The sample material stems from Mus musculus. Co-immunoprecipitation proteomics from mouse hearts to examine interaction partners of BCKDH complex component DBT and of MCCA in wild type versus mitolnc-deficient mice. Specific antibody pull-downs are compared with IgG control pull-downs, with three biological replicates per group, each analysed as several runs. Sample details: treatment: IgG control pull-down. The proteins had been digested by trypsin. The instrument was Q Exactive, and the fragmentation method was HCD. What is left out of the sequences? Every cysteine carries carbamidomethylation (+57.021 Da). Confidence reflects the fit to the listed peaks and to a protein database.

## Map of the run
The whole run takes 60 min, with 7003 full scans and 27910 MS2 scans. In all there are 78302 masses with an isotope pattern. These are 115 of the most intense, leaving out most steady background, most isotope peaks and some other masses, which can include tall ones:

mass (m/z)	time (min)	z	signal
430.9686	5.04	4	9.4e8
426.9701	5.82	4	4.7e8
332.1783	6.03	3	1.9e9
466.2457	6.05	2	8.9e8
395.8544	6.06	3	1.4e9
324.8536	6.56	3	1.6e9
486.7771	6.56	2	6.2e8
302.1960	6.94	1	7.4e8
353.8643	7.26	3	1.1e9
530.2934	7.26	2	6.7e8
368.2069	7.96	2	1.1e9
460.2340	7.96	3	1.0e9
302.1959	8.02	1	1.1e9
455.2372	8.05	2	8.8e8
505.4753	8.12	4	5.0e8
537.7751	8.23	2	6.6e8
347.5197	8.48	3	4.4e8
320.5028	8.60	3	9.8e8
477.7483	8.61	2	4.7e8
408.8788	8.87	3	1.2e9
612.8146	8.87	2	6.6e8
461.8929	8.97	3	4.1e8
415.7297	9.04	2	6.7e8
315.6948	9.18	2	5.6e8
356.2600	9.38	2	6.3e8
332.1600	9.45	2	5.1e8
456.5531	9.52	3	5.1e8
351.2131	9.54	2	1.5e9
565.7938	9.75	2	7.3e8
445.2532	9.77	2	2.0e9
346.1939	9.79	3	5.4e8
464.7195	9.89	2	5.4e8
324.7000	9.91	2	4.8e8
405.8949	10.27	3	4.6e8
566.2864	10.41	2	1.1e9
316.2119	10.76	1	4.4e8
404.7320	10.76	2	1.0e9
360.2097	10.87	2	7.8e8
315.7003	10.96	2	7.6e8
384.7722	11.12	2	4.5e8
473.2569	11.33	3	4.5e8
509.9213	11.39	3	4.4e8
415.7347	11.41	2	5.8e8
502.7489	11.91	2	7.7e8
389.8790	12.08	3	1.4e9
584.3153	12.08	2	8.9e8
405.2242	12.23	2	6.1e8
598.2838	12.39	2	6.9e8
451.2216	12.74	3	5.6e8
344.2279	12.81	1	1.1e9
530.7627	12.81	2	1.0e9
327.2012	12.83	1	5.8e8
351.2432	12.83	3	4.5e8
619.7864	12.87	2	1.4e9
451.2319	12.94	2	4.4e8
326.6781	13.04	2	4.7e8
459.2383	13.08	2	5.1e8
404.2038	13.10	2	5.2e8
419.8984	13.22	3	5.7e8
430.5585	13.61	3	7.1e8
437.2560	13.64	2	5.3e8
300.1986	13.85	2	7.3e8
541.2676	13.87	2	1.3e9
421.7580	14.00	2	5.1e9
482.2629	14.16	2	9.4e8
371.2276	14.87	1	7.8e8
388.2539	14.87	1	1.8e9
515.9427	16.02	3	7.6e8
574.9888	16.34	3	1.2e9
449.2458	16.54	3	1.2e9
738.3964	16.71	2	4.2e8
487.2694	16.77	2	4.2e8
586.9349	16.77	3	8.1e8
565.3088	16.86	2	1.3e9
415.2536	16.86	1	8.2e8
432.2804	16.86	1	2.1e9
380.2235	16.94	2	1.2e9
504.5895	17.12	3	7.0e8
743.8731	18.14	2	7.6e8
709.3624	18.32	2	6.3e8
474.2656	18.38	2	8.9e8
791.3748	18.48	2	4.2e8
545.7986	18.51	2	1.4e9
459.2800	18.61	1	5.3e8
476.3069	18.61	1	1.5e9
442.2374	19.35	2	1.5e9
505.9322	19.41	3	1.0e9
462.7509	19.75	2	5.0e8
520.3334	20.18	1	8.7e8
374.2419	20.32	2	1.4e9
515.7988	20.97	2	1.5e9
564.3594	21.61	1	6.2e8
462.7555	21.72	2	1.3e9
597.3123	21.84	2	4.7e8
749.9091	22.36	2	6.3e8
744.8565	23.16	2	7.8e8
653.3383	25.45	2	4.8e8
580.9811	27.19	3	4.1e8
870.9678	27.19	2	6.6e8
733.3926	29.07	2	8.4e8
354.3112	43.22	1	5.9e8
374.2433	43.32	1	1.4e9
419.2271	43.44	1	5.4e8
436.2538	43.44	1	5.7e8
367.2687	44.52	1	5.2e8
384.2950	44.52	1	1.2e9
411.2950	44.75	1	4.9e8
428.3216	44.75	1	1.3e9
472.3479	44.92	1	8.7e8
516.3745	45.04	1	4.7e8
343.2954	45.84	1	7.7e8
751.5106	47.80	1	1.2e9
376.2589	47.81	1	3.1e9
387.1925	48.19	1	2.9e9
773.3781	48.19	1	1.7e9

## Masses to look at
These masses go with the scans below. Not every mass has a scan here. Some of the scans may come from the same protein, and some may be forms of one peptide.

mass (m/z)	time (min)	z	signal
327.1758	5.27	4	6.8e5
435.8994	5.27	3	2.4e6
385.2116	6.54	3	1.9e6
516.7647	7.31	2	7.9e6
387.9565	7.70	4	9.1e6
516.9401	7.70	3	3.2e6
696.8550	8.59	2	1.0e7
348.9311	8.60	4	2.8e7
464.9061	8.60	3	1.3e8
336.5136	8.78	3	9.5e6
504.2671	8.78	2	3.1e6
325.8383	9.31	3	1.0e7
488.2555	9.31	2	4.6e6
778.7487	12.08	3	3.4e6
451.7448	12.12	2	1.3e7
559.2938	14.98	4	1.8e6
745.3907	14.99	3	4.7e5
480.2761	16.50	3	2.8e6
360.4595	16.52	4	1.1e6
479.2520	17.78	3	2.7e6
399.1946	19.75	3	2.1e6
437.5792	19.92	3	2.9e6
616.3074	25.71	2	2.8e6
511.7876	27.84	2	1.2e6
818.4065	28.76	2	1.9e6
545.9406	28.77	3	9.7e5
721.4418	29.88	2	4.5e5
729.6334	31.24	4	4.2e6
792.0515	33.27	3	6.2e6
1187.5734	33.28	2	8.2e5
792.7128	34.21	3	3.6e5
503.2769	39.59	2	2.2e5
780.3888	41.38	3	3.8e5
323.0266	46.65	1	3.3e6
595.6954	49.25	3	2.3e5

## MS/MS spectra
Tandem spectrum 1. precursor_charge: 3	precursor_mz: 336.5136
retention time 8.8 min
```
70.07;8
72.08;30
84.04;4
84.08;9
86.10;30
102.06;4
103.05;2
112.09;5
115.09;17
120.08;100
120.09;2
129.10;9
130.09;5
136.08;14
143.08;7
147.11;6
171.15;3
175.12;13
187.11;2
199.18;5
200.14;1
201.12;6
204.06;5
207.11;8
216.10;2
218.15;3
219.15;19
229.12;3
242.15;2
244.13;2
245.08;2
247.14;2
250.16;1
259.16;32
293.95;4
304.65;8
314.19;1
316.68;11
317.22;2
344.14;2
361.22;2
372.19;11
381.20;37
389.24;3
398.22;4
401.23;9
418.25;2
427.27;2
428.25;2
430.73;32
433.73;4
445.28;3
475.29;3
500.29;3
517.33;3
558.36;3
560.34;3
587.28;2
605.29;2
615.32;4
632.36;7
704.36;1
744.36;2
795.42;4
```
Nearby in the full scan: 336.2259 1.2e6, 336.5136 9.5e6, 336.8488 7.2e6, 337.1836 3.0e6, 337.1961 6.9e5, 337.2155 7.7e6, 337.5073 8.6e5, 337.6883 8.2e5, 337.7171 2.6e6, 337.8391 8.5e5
Peptide: FVEDVSRR (0.99)
Source protein: Collagen alpha-2(VI) chain (Col6a2, Q02788)
Identified fragments:
mz,ion
72.08,immonium V
84.04,immonium E-H2O
102.06,immonium E
112.09,immonium R-NH3
120.08,immonium F
175.12,y1
187.11,internal VS
201.12,internal VE-CO
219.15,a2
229.12,internal VE
245.08,internal ED
247.14,b2
250.16,y4-H2O^2
259.16,y4^2
314.19,y2-NH3
316.68,y5^2
344.14,internal VED
372.19,y6-H2O^2
381.20,y6^2
401.23,y3-NH3
418.25,y3
430.73,y7^2
500.29,y4-NH3
615.32,y5-NH3
744.36,y6-NH3

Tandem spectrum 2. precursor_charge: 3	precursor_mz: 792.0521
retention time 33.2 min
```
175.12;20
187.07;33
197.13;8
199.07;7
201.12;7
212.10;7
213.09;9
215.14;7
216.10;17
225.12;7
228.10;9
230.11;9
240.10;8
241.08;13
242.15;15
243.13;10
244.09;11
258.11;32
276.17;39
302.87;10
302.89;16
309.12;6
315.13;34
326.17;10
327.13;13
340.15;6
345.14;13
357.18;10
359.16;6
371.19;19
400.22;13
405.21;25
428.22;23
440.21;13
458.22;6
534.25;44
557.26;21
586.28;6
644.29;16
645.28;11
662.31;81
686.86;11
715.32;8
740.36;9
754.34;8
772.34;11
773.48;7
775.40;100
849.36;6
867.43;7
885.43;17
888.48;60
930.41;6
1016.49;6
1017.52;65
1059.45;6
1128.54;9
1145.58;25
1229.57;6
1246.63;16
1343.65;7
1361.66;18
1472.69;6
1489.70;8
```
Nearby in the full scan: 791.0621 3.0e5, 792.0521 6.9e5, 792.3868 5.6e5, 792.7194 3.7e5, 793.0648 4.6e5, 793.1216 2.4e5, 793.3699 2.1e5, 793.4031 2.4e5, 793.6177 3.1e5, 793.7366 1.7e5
Peptide: DAAGLESQLQDTQELLQEETR (0.99)
Source protein: Myosin-10 (Myh10, Q61879)
Identified fragments:
mz,ion
175.12,y1
187.07,b2
215.14,internal LE-CO
216.10,internal SQ
225.12,internal LE-H2O
230.11,a3
240.10,b3-H2O
242.15,internal QL
243.13,internal LE
244.09,internal QD
258.11,b3
276.17,y2
315.13,b4
327.13,internal ESQ-H2O
345.14,internal ESQ
357.18,internal LQD
359.16,internal TQE
371.19,internal QEL
400.22,a5
405.21,y3
428.22,b5
458.22,internal LESQ
534.25,y4
557.26,b6
644.29,b7
645.28,y5-NH3
662.31,y5
754.34,b8-H2O
772.34,b8
775.40,y6
867.43,b9-H2O
885.43,b9
888.48,y7
1017.52,y8
1128.54,y9-NH3
1145.58,y9
1229.57,b12
1246.63,y10
1343.65,y11-H2O
1361.66,y11
1472.69,y12-NH3
1489.70,y12

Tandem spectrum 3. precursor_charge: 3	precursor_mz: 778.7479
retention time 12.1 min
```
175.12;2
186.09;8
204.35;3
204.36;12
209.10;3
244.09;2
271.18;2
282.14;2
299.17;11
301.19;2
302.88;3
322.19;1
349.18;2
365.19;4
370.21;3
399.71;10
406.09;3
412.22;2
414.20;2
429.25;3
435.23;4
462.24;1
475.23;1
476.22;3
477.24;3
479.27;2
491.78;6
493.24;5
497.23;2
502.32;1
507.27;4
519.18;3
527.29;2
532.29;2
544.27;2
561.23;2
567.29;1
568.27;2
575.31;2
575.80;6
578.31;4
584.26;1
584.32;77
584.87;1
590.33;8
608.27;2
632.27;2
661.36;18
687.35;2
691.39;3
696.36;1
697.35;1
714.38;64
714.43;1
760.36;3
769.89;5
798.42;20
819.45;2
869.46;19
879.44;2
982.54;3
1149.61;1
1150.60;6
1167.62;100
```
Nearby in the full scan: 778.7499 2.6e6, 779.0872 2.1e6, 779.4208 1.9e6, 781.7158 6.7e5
Peptide: none found

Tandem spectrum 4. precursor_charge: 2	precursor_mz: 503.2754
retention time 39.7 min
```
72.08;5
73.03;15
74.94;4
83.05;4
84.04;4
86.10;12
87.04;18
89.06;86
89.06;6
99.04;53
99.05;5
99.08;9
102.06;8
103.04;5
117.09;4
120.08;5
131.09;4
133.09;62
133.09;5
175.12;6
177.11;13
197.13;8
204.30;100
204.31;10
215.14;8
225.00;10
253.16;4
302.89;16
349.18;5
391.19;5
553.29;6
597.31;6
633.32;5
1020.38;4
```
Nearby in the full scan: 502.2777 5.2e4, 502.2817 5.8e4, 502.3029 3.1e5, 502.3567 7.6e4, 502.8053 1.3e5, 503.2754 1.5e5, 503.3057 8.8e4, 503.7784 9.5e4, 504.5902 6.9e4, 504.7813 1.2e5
Peptide: no confident match

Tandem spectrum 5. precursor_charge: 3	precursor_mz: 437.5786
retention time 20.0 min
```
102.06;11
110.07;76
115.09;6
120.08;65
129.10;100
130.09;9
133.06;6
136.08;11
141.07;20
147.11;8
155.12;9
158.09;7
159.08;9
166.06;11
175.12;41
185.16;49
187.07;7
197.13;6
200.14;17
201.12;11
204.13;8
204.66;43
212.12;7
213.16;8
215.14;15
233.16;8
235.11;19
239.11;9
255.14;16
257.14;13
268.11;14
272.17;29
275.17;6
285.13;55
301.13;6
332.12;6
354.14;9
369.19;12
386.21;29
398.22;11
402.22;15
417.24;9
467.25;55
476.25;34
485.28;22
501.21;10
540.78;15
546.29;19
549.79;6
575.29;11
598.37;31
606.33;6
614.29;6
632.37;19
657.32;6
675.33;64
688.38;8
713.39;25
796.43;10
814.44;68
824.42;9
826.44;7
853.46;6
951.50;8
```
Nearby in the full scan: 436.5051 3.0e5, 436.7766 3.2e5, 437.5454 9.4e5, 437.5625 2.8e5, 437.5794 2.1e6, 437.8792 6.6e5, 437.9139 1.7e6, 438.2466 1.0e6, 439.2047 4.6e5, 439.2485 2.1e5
Peptide: VLFHTDLVNPR (0.99)
Source protein: Nidogen-2 (Nid2, O88322)
Identified fragments:
mz,ion
110.07,immonium H
120.08,immonium F
158.09,y1-NH3
175.12,y1
185.16,a2
213.16,b2
239.11,internal HT
255.14,y2-NH3
257.14,internal FH-CO
272.17,y2
285.13,internal FH
354.14,internal HTD
369.19,y3-NH3
386.21,y3
398.22,internal LFH
467.25,y8-H2O^2
476.25,y8^2
485.28,y4
501.21,internal FHTD
540.78,y9-H2O^2
549.79,y9^2
598.37,y5
606.33,y10^2
713.39,y6
796.43,y7-H2O
814.44,y7
826.44,b7
951.50,y8

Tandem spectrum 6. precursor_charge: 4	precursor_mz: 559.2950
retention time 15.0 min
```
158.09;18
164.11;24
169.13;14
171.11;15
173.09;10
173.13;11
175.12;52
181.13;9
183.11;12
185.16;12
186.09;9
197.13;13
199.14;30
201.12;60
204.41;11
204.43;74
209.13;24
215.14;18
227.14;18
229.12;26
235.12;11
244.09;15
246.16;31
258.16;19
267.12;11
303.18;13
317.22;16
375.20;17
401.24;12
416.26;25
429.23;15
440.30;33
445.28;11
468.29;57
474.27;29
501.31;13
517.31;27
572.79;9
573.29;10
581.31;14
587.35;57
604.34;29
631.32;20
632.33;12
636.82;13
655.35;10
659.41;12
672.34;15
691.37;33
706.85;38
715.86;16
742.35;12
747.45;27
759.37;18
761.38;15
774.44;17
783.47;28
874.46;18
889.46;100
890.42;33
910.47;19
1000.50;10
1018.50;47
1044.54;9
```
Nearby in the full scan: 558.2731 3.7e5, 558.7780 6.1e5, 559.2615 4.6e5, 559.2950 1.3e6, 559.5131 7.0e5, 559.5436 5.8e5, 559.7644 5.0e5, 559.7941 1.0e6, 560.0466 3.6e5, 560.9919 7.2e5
Peptide: RTPLPSEEPHQASLSSTLQR (0.99)
Source protein: LIM domain only 7 (Lmo7, A0AAQ4VMW3)
Identified fragments:
mz,ion
158.09,y1-NH3
175.12,y1
258.16,b2
303.18,y2
416.26,y3
440.30,a4
468.29,b4
517.31,y4
572.79,b10^2
573.29,b16^3
604.34,y5
636.82,b11^2
672.34,b12^2
691.37,y6
706.85,b13-H2O^2
715.86,b13^2
874.46,y8-NH3
910.47,b8

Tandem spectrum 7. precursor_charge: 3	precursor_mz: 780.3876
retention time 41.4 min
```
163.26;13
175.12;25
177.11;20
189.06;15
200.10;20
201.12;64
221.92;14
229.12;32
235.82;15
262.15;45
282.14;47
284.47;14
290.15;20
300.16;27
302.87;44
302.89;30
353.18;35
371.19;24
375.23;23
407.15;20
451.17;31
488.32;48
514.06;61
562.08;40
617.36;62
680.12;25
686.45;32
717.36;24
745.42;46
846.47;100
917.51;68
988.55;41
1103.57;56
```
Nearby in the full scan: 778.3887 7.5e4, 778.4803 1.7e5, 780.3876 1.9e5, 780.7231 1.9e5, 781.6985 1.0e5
Peptide: EVAAFAQFGSDLDAATQQ[+0.9840]LLSR (0.95)
Source protein: ATP synthase F(1) complex subunit alpha, mitochondrial (Atp5f1a, Q03265)
Identified fragments:
mz,ion
175.12,y1
200.10,internal AQ
201.12,a2
229.12,b2
262.15,y2
282.14,b3-H2O
290.15,internal AAF
300.16,b3
353.18,b4-H2O
371.19,b4
375.23,y3
407.15,internal FGSD
488.32,y4
617.36,y5
717.36,b7
745.42,y6
846.47,y7
917.51,y8
988.55,y9
1103.57,y10

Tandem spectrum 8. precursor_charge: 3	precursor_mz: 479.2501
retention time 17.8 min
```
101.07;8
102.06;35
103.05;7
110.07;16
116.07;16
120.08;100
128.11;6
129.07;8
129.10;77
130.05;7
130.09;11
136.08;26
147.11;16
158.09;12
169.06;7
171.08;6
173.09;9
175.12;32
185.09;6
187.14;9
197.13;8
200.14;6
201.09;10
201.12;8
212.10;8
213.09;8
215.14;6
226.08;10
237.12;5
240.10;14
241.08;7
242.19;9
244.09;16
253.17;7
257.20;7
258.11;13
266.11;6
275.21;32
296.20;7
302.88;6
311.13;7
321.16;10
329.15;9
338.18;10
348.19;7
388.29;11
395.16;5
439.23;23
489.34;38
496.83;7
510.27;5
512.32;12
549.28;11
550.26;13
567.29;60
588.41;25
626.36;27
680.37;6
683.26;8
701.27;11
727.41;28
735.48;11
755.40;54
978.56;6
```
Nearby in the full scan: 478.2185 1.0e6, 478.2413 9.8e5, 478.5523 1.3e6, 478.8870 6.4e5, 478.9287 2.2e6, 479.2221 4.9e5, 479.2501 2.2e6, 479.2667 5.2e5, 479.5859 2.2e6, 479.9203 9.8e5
Peptide: no confident match

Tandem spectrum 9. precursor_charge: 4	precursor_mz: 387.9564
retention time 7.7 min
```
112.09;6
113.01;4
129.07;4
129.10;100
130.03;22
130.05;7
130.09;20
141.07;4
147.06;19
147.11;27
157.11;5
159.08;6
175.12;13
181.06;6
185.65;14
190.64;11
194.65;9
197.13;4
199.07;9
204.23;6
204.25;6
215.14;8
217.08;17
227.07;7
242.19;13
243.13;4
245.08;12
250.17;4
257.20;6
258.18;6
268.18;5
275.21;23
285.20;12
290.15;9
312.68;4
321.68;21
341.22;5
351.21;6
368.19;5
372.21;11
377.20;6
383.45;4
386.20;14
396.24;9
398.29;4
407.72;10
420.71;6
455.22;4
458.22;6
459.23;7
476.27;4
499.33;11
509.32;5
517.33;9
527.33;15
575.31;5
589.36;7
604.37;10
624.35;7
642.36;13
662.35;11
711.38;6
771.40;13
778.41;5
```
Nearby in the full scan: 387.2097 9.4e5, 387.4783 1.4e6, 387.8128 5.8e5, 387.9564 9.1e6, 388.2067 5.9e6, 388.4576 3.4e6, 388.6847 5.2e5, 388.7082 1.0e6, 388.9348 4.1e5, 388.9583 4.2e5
Peptide: RKLEDECTELKK (0.99)
Source protein: Myosin-7B (Myh7b, A2AQP0)
Identified fragments:
mz,ion
112.09,immonium R-NH3
129.10,y1-H2O
130.09,y1-NH3
147.11,y1
190.64,b3-H2O^2
194.65,y3^2
250.17,y4-H2O^2
257.20,y2-H2O
258.18,y2-NH3
268.18,b2-NH3
275.21,y2
285.20,b2
312.68,b5-H2O^2
321.68,b5^2
377.20,b6-H2O^2
383.45,precursor-H2O^4
386.20,b6^2
398.29,b3
499.33,y4-H2O
509.32,b4-H2O
517.33,y4
527.33,b4
624.35,b5-H2O
642.36,b5
771.40,b6
778.41,y6

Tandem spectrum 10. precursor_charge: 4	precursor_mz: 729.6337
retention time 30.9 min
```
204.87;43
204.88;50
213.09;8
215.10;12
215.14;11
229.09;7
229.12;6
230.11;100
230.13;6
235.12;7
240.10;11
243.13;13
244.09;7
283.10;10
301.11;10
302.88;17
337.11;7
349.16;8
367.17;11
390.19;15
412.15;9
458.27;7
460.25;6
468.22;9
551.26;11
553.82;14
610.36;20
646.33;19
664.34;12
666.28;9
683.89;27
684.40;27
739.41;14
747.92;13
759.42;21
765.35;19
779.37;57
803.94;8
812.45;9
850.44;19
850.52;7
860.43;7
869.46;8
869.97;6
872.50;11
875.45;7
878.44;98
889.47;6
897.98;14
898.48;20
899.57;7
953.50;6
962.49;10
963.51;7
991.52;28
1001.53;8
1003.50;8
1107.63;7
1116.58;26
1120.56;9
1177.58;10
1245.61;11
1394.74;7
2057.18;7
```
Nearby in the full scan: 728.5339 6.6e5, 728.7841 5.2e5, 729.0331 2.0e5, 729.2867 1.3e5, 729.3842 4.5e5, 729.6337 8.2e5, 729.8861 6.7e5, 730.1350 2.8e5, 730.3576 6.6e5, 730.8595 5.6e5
Peptide: LGEHNIN[+0.9840]VLEGNEQFIDAANIIKHPK at M+1 (0.90)
Source protein: trypsin (Try10, Q792Z1)
Identified fragments:
mz,ion
215.10,internal N[+0.9840]V
215.14,internal LE-CO
229.12,internal IN[+0.9840]
235.12,internal HP
243.13,internal LE
244.09,internal NE
283.10,internal EGN-H2O
301.11,internal EGN
390.19,b7^2
551.26,b5
553.82,y10^2
610.36,y11^2
664.34,b6
683.89,y12^2
684.40,y12^2 M+1
739.41,y13-NH3^2
747.92,y13^2
779.37,b7
812.45,y14^2
850.44,a8
860.43,b8-H2O
878.44,b8
889.47,y16-NH3^2
897.98,y16^2
898.48,y16^2 M+1
953.50,y17-H2O^2
962.49,y17^2
991.52,b9
1120.56,b10
1177.58,b11

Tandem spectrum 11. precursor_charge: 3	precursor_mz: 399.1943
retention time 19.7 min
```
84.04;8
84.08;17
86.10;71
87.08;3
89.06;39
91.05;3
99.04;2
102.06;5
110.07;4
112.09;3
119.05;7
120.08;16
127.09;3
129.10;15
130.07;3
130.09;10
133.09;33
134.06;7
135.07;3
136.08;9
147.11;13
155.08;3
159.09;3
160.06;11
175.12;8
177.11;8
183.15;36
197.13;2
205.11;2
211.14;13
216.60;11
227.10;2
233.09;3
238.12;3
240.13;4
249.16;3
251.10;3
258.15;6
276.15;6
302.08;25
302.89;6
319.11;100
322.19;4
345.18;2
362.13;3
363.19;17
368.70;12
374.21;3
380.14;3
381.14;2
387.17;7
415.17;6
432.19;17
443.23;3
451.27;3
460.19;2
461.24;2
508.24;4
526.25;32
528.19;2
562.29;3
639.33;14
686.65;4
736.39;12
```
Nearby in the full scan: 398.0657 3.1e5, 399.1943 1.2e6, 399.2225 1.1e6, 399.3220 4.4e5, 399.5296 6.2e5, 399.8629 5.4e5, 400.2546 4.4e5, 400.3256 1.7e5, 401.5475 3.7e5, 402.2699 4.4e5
Peptide: none found

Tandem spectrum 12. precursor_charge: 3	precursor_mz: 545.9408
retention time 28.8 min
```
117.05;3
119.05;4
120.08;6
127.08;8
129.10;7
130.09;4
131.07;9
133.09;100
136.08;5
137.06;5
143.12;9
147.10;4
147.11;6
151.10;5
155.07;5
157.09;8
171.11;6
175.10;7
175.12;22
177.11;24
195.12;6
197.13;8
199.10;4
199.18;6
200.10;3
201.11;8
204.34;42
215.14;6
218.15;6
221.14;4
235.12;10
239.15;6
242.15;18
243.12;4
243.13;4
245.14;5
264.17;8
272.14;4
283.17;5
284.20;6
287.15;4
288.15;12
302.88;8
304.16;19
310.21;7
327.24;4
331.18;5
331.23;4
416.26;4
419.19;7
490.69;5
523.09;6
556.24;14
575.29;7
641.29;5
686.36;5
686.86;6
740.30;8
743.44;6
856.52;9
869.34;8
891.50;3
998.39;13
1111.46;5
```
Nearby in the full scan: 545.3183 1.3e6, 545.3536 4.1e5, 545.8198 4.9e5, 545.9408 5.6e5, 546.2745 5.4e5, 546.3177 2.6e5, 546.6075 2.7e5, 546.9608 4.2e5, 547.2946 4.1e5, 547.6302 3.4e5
Peptide: AGLLGILEELRDQR and an iron(III) ion in place of three protons (+52.911 Da), position not fixed by the fragments (0.90)
Source protein: Myosin-7B (Myh7b, A2AQP0)
Identified fragments:
mz,ion
175.12,y1
242.15,b3
490.69,y7-H2O^2
556.24,y8^2
641.29,y10^2
740.30,y5
869.34,y6
998.39,y7
1111.46,y8

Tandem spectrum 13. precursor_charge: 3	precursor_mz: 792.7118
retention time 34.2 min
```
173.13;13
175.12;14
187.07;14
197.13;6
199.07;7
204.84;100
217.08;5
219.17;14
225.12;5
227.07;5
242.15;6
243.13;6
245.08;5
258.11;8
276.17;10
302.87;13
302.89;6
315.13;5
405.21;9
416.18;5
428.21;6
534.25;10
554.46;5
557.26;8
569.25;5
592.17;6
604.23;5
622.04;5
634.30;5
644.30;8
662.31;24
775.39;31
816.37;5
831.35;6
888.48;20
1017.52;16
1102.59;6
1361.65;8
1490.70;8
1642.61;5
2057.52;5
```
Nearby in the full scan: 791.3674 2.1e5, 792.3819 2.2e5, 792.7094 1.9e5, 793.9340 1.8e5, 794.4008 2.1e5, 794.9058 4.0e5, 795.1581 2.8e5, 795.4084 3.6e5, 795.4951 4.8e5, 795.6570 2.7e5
Peptide: DAAGLESQLQ[+0.9840]DTQELLQEETR at M+1 (0.75); DAAGLESQ[+0.9840]LQDTQELLQEETR at M+1 (0.10)
Source protein: Myosin-10 (Myh10, Q61879)
Identified fragments (first sequence):
mz,ion
175.12,y1
187.07,b2
199.07,internal ES-H2O
217.08,internal ES
225.12,internal LE-H2O
242.15,internal QL
243.13,internal LE
245.08,internal Q[+0.9840]D
258.11,b3
276.17,y2
315.13,b4
405.21,y3
428.21,b5
534.25,y4
557.26,b6
662.31,y5
775.39,y6
888.48,y7
1017.52,y8
1361.65,y11
1490.70,y12

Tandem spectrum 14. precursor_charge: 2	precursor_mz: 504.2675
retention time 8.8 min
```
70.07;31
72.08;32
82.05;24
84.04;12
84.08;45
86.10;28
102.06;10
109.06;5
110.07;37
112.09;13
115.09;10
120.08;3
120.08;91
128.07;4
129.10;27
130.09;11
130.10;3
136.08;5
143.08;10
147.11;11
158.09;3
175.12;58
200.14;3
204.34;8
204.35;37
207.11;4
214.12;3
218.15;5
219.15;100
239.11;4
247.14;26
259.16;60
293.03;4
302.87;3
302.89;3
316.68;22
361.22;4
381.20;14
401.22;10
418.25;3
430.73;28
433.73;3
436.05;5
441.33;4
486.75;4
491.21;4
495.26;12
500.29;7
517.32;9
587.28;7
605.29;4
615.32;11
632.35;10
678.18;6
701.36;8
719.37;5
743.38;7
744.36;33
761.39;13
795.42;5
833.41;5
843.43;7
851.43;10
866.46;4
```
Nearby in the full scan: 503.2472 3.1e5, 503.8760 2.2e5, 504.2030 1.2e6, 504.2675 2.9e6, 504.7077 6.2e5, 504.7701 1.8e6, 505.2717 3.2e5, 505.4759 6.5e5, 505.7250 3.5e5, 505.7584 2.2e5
The same neutral mass as scan 1, in a different charge state and at about the same time. Shared peaks include scan 1's b2, y1, y3, y4^2, y5^2, y6^2 and y7^2.
Peptide: FVEDVSRR (0.99)
Source protein: Collagen alpha-2(VI) chain (Col6a2, Q02788)
Identified fragments:
mz,ion
72.08,immonium V
84.04,immonium E-H2O
102.06,immonium E
112.09,immonium R-NH3
120.08,immonium F
158.09,y1-NH3
175.12,y1
219.15,a2
247.14,b2
259.16,y4^2
316.68,y5^2
381.20,y6^2
401.22,y3-NH3
418.25,y3
430.73,y7^2
491.21,b4
495.26,precursor-H2O^2
500.29,y4-NH3
517.32,y4
615.32,y5-NH3
632.35,y5
743.38,y6-H2O
744.36,y6-NH3
761.39,y6
833.41,b7
843.43,y7-NH3

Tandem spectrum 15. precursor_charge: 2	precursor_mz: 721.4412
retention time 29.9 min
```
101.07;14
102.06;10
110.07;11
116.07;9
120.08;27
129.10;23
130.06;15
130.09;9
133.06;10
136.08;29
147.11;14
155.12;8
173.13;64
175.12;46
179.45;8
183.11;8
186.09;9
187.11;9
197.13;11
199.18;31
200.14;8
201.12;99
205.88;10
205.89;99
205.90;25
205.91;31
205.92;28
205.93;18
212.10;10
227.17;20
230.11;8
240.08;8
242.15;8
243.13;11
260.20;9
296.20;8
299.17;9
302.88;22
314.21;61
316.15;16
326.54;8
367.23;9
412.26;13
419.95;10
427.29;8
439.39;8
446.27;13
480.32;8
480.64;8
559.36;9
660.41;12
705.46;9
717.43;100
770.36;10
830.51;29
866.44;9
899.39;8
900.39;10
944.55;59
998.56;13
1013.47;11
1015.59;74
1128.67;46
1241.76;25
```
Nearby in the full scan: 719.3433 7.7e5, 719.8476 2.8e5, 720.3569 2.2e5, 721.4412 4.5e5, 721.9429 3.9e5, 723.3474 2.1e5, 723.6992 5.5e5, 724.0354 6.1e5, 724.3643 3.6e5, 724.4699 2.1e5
Peptide: TVLLANIGTISAIR (0.99)
Source protein: PGC-1 and ERR-induced regulator in muscle protein 1 (Perm1, Q149B8)
Identified fragments:
mz,ion
173.13,a2
175.12,y1
183.11,b2-H2O
186.09,internal AN
199.18,internal LL-CO
201.12,b2
227.17,internal LL
296.20,b3-H2O
299.17,internal LAN
314.21,b3
412.26,internal LLAN
427.29,b4
446.27,y4
480.32,b5-H2O
559.36,y5
660.41,y6
717.43,y7
830.51,y8
944.55,y9
998.56,y10-NH3
1015.59,y10
1128.67,y11
1241.76,y12

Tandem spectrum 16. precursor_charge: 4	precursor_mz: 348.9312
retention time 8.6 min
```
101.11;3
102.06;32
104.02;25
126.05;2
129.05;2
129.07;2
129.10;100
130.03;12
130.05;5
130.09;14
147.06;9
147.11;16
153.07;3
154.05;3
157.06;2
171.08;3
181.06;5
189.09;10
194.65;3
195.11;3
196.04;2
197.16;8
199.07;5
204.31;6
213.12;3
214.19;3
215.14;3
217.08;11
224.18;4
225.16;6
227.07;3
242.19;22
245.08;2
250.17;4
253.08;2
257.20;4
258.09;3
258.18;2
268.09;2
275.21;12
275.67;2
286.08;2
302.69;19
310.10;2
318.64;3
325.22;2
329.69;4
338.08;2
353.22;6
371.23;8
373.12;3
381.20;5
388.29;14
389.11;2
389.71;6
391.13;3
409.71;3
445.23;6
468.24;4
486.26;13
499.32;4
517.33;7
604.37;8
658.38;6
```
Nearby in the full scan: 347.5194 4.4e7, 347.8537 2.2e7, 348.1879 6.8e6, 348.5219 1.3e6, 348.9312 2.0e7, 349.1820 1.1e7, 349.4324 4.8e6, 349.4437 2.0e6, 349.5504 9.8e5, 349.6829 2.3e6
Against scan 9, the neutral mass is about 156.10 Da lighter. Shared peaks include scan 9's y1, y2, y3^2 and y4. Moved by the same mass: scan 9's b3 to 242.19 (b2 here), b4 to 371.23 (b3 here), b5 to 486.26 (b4 here).
Peptide: KLEDECTELKK (0.99)
Source protein: Myosin-7B (Myh7b, A2AQP0)
Identified fragments:
mz,ion
101.11,a1
102.06,immonium E
129.10,y1-H2O
130.09,y1-NH3
147.11,y1
194.65,y3^2
214.19,a2
224.18,b2-H2O
225.16,b2-NH3
242.19,b2
250.17,y4-H2O^2
257.20,y2-H2O
258.18,y2-NH3
275.21,y2
353.22,b3-H2O
371.23,b3
373.12,internal ECT-H2O
381.20,y6-NH3^2
388.29,y3
389.71,y6^2
391.13,internal ECT
445.23,y7-H2O^2
468.24,b4-H2O
486.26,b4
499.32,y4-H2O
517.33,y4

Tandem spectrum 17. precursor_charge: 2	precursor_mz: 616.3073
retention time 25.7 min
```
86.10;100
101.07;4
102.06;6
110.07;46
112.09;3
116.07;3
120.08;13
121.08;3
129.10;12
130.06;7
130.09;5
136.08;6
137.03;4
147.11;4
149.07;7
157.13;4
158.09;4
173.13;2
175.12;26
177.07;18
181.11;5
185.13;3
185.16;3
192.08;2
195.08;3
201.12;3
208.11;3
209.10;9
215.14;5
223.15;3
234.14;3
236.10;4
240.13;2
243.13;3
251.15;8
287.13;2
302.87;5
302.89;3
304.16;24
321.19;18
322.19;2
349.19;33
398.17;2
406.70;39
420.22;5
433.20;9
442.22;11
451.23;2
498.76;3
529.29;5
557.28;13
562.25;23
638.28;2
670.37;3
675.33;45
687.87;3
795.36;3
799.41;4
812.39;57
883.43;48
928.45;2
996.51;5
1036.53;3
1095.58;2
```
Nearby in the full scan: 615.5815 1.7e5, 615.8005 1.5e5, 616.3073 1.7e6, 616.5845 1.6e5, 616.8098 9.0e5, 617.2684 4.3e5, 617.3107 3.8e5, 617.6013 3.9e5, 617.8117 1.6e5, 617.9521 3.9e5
Peptide: QKYHLEEER (0.75)
Identified fragments:
mz,ion
86.10,immonium L/I
101.07,a1
102.06,immonium E
110.07,immonium H
112.09,immonium R-NH3
136.08,immonium Y
158.09,y1-NH3
175.12,y1
215.14,internal LE-CO
223.15,internal HL-CO
240.13,b2-NH3
243.13,internal LE
251.15,internal HL
287.13,y2-NH3
304.16,y2
406.70,y6^2
420.22,b3
433.20,y3
529.29,a4
557.28,b4
562.25,y4
670.37,b5
675.33,y5
795.36,y6-NH3
799.41,b6
812.39,y6
928.45,b7

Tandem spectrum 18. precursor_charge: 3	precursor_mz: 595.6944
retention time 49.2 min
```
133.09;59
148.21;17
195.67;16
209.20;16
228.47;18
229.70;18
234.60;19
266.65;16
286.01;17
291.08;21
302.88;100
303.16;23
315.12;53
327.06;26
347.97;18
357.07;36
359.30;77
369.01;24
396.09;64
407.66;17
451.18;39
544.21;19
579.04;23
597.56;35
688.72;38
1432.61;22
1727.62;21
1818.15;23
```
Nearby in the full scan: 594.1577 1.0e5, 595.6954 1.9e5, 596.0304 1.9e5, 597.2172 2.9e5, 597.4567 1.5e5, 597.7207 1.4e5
Peptide: unidentified

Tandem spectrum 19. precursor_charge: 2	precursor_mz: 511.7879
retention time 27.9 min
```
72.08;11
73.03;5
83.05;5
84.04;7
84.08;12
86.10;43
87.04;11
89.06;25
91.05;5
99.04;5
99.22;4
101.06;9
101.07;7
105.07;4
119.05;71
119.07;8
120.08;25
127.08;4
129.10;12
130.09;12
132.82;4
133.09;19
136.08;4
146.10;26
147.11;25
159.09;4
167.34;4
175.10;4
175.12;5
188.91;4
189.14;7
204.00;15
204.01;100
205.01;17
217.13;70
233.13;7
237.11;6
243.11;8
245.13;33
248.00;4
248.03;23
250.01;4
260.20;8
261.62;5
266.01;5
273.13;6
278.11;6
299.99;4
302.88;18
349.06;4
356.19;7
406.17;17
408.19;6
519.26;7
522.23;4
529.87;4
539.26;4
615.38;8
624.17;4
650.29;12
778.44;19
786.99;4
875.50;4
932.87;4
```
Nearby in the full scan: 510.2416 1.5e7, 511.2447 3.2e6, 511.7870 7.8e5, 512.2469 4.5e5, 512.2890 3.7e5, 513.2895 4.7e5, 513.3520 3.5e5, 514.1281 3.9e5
Peptide: [+26.0157]-FAYNQLIK (0.60)
Source protein: Collagen alpha-2(VI) chain (Col6a2, Q02788), if the peptide is right
Identified fragments:
mz,ion
84.04,immonium Q-NH3
84.08,immonium K-NH3
86.10,immonium L/I
101.07,immonium Q
120.08,immonium F
129.10,y1-H2O
130.09,y1-NH3
136.08,immonium Y
146.10,a1
147.11,y1
217.13,a2
245.13,b2
260.20,y2
356.19,internal NQL
406.17,internal YNQ
408.19,b3
519.26,internal YNQL
522.23,b4
615.38,y5
650.29,b5
778.44,y6

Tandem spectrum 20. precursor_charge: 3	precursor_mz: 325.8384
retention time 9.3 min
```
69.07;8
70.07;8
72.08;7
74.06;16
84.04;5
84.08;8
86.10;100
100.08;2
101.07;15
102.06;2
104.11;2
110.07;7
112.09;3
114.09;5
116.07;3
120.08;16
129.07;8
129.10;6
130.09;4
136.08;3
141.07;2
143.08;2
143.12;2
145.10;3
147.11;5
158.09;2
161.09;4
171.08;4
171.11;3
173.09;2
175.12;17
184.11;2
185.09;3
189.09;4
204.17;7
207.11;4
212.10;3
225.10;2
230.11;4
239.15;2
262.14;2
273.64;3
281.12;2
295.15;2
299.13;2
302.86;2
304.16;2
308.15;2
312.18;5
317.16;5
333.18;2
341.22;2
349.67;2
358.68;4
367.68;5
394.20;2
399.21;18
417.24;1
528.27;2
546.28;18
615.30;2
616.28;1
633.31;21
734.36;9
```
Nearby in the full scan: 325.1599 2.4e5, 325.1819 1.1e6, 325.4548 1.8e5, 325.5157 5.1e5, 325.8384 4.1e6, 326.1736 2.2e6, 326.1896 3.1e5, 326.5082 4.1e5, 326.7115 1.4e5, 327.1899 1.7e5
Peptide: IGATSFSHR (0.99)
Source protein: LIM domain only 7 (Lmo7, A0AAQ4VMW3)
Identified fragments:
mz,ion
74.06,immonium T
86.10,immonium L/I
101.07,internal GA-CO
110.07,immonium H
112.09,immonium R-NH3
120.08,immonium F
129.07,internal GA
143.12,a2
145.10,internal AT-CO
158.09,y1-NH3
161.09,internal TS-CO
171.08,internal TS-H2O
171.11,b2
173.09,internal AT
175.12,y1
189.09,internal TS
212.10,internal GAT-H2O
225.10,internal SH
230.11,internal GAT
273.64,y4^2
295.15,y2-NH3
308.15,y5-H2O^2
312.18,y2
317.16,y5^2
358.68,y6-H2O^2
367.68,y6^2
394.20,y7-H2O^2
399.21,y3
546.28,y4
615.30,y5-H2O
616.28,y5-NH3
633.31,y5
734.36,y6

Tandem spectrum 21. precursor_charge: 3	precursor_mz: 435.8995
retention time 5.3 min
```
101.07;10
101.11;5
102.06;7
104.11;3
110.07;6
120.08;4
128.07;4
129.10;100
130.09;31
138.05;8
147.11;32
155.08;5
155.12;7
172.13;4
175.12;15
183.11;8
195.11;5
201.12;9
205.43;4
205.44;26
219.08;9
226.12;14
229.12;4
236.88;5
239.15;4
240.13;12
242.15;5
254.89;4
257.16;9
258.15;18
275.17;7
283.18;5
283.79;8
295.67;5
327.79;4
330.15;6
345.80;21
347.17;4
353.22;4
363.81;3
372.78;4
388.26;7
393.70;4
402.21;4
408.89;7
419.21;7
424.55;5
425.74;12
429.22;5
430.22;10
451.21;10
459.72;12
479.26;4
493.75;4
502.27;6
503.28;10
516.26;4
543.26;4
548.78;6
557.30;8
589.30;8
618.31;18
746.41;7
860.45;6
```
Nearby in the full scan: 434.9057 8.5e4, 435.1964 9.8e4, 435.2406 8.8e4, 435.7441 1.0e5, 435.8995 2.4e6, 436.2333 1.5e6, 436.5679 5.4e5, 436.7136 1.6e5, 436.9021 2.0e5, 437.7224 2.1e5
Peptide: KAM[+15.9949]VNKDDIQK (0.99)
Source protein: Myosin-10 (Myh10, Q61879)
Identified fragments:
mz,ion
101.07,immonium Q
101.11,a1
129.10,y1-H2O
130.09,y1-NH3
147.11,y1
183.11,b2-NH3
257.16,y2-H2O
258.15,y2-NH3
275.17,y2
283.18,b3-CH4SO
330.15,b3-NH3
347.17,b3
388.26,y3
393.70,b7-NH3^2
402.21,b7^2
429.22,b4-NH3
430.22,precursor-NH3^3
451.21,b8-NH3^2
459.72,b8^2
503.28,y4
516.26,b9^2
543.26,b5-NH3
557.30,y10-CH4SO^2
589.30,y10^2
618.31,y5
746.41,y6
860.45,y7

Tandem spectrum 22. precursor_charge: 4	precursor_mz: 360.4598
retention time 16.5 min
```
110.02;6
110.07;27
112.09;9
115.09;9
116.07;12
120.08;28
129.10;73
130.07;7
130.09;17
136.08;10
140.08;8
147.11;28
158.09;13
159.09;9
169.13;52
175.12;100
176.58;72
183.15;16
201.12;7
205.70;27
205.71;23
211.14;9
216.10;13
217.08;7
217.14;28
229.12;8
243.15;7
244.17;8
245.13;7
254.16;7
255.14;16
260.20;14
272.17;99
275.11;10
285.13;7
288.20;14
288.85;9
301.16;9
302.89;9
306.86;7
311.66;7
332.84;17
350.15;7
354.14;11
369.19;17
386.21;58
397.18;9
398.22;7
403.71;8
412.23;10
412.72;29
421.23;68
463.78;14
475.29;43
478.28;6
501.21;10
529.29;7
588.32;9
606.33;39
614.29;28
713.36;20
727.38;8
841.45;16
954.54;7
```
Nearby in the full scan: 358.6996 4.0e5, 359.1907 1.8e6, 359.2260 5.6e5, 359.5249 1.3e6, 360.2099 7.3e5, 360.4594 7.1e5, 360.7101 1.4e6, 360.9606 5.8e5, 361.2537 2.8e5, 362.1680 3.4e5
Compared with scan 5, the neutral mass is about 128.10 Da heavier. Shared peaks include scan 5's y1, y2, y3 and y10^2. Moved by the same mass: scan 5's b7 to 954.54 (b8 here).
Peptide: KVLFHTDLVNPR (0.99)
Source protein: Nidogen-2 (Nid2, O88322)
Identified fragments:
mz,ion
110.07,immonium H
112.09,immonium R-NH3
120.08,immonium F
158.09,y1-NH3
175.12,y1
201.12,internal DL-CO
211.14,b2-NH3
217.08,internal TD
229.12,internal DL
243.15,y4^2
254.16,y2-H2O
255.14,y2-NH3
272.17,y2
285.13,internal FH
354.14,internal HTD
369.19,y3-NH3
386.21,y3
398.22,internal LFH
412.23,b7-H2O^2
412.72,b7-NH3^2
421.23,b7^2
501.21,internal FHTD
606.33,y10^2
841.45,b7
954.54,b8

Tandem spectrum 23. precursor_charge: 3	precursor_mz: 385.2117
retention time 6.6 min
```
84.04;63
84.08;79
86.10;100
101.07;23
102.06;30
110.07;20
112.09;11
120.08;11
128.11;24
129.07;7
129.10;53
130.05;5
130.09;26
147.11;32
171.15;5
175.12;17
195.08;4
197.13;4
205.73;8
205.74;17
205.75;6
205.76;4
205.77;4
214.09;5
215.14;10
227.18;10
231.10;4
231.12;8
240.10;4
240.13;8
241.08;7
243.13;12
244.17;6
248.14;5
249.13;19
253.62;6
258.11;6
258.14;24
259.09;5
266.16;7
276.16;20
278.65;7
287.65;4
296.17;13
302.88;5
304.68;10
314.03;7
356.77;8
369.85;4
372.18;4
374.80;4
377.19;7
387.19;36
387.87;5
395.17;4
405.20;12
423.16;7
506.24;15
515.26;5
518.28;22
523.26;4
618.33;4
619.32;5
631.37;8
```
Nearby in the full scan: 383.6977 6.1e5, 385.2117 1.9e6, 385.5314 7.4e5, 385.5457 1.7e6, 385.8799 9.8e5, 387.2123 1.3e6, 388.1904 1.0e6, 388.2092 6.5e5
Peptide: KHQ[+0.9840]QLLEEK (0.50); KHQQ[+0.9840]LLEEK (0.50)
The doubt is over which residue is modified.
Source protein: Myosin-10 (Myh10, Q61879)
Identified fragments (first sequence):
mz,ion
84.04,immonium E-H2O
84.08,immonium K-NH3
86.10,immonium L/I
101.07,immonium Q
102.06,immonium E
110.07,immonium H
129.10,y1-H2O
130.09,y1-NH3
147.11,y1
249.13,b2-NH3
253.62,b4-NH3^2
258.14,y2-H2O
266.16,b2
276.16,y2
372.18,internal LEE
377.19,b3-H2O
387.19,y3-H2O
395.17,internal HQ[+0.9840]Q
405.20,y3
506.24,b4-NH3
518.28,y4
523.26,b4
618.33,b5-H2O
619.32,b5-NH3
631.37,y5

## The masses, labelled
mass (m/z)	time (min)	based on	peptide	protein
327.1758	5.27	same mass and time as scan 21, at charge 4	KAM[+15.9949]VNKDDIQK	Myh10
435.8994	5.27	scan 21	KAM[+15.9949]VNKDDIQK	Myh10
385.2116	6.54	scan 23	KHQ[+0.9840]QLLEEK (site uncertain)	Myh10
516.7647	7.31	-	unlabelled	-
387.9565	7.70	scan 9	RKLEDECTELKK	Myh7b
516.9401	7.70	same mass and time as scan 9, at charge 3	RKLEDECTELKK	Myh7b
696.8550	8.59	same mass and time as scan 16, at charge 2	KLEDECTELKK	Myh7b
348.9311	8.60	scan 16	KLEDECTELKK	Myh7b
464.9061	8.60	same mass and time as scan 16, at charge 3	KLEDECTELKK	Myh7b
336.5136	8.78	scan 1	FVEDVSRR	Col6a2
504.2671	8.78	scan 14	FVEDVSRR	Col6a2
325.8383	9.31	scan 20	IGATSFSHR	Lmo7
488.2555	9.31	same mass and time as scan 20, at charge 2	IGATSFSHR	Lmo7
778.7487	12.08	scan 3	unlabelled	-
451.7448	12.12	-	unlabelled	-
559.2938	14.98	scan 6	RTPLPSEEPHQASLSSTLQR	Lmo7
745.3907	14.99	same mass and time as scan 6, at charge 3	RTPLPSEEPHQASLSSTLQR	Lmo7
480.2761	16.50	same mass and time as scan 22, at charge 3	KVLFHTDLVNPR	Nid2
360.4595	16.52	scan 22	KVLFHTDLVNPR	Nid2
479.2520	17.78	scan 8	unlabelled	-
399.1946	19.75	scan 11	unlabelled	-
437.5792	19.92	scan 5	VLFHTDLVNPR	Nid2
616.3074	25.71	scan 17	QKYHLEEER (uncertain)	-
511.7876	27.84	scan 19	[+26.0157]-FAYNQLIK (uncertain)	Col6a2, if the peptide is right
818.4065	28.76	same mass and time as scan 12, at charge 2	AGLLGILEELRDQR and an iron(III) ion in place of three protons (+52.911 Da), position not fixed by the fragments	Myh7b
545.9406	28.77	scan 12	AGLLGILEELRDQR with an iron(III) ion in place of three protons (+52.911 Da) (unlocalised)	Myh7b
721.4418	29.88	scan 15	TVLLANIGTISAIR	Perm1
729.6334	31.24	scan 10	LGEHNIN[+0.9840]VLEGNEQFIDAANIIKHPK at M+1	Try10
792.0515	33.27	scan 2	DAAGLESQLQDTQELLQEETR	Myh10
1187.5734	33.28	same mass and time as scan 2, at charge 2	DAAGLESQLQDTQELLQEETR	Myh10
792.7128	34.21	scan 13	DAAGLESQLQ[+0.9840]DTQELLQEETR at M+1 (uncertain)	Myh10
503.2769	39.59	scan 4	unlabelled	-
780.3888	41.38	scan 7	EVAAFAQFGSDLDAATQQ[+0.9840]LLSR	Atp5f1a
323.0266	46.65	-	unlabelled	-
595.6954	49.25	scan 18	unlabelled	-

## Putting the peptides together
- Scans 2, 13, 21 and 23: 3 peptides of Myosin-10 (Myh10, Q61879). These scans cover residues 68-78, 881-889 and 1309-1329 of its 1976 residues.
- Scans 5 and 22: 2 peptides of Nidogen-2 (Nid2, O88322). These scans cover residues 1249-1260 of its 1403 residues.
- Scans 6 and 20: 2 peptides of LIM domain only 7 (Lmo7, A0AAQ4VMW3). These scans cover residues 849-868 and 1481-1489 of its 1713 residues.
- Scans 9, 12 and 16: 3 peptides of Myosin-7B (Myh7b, A2AQP0). These scans cover residues 774-787 and 948-959 of its 1941 residues.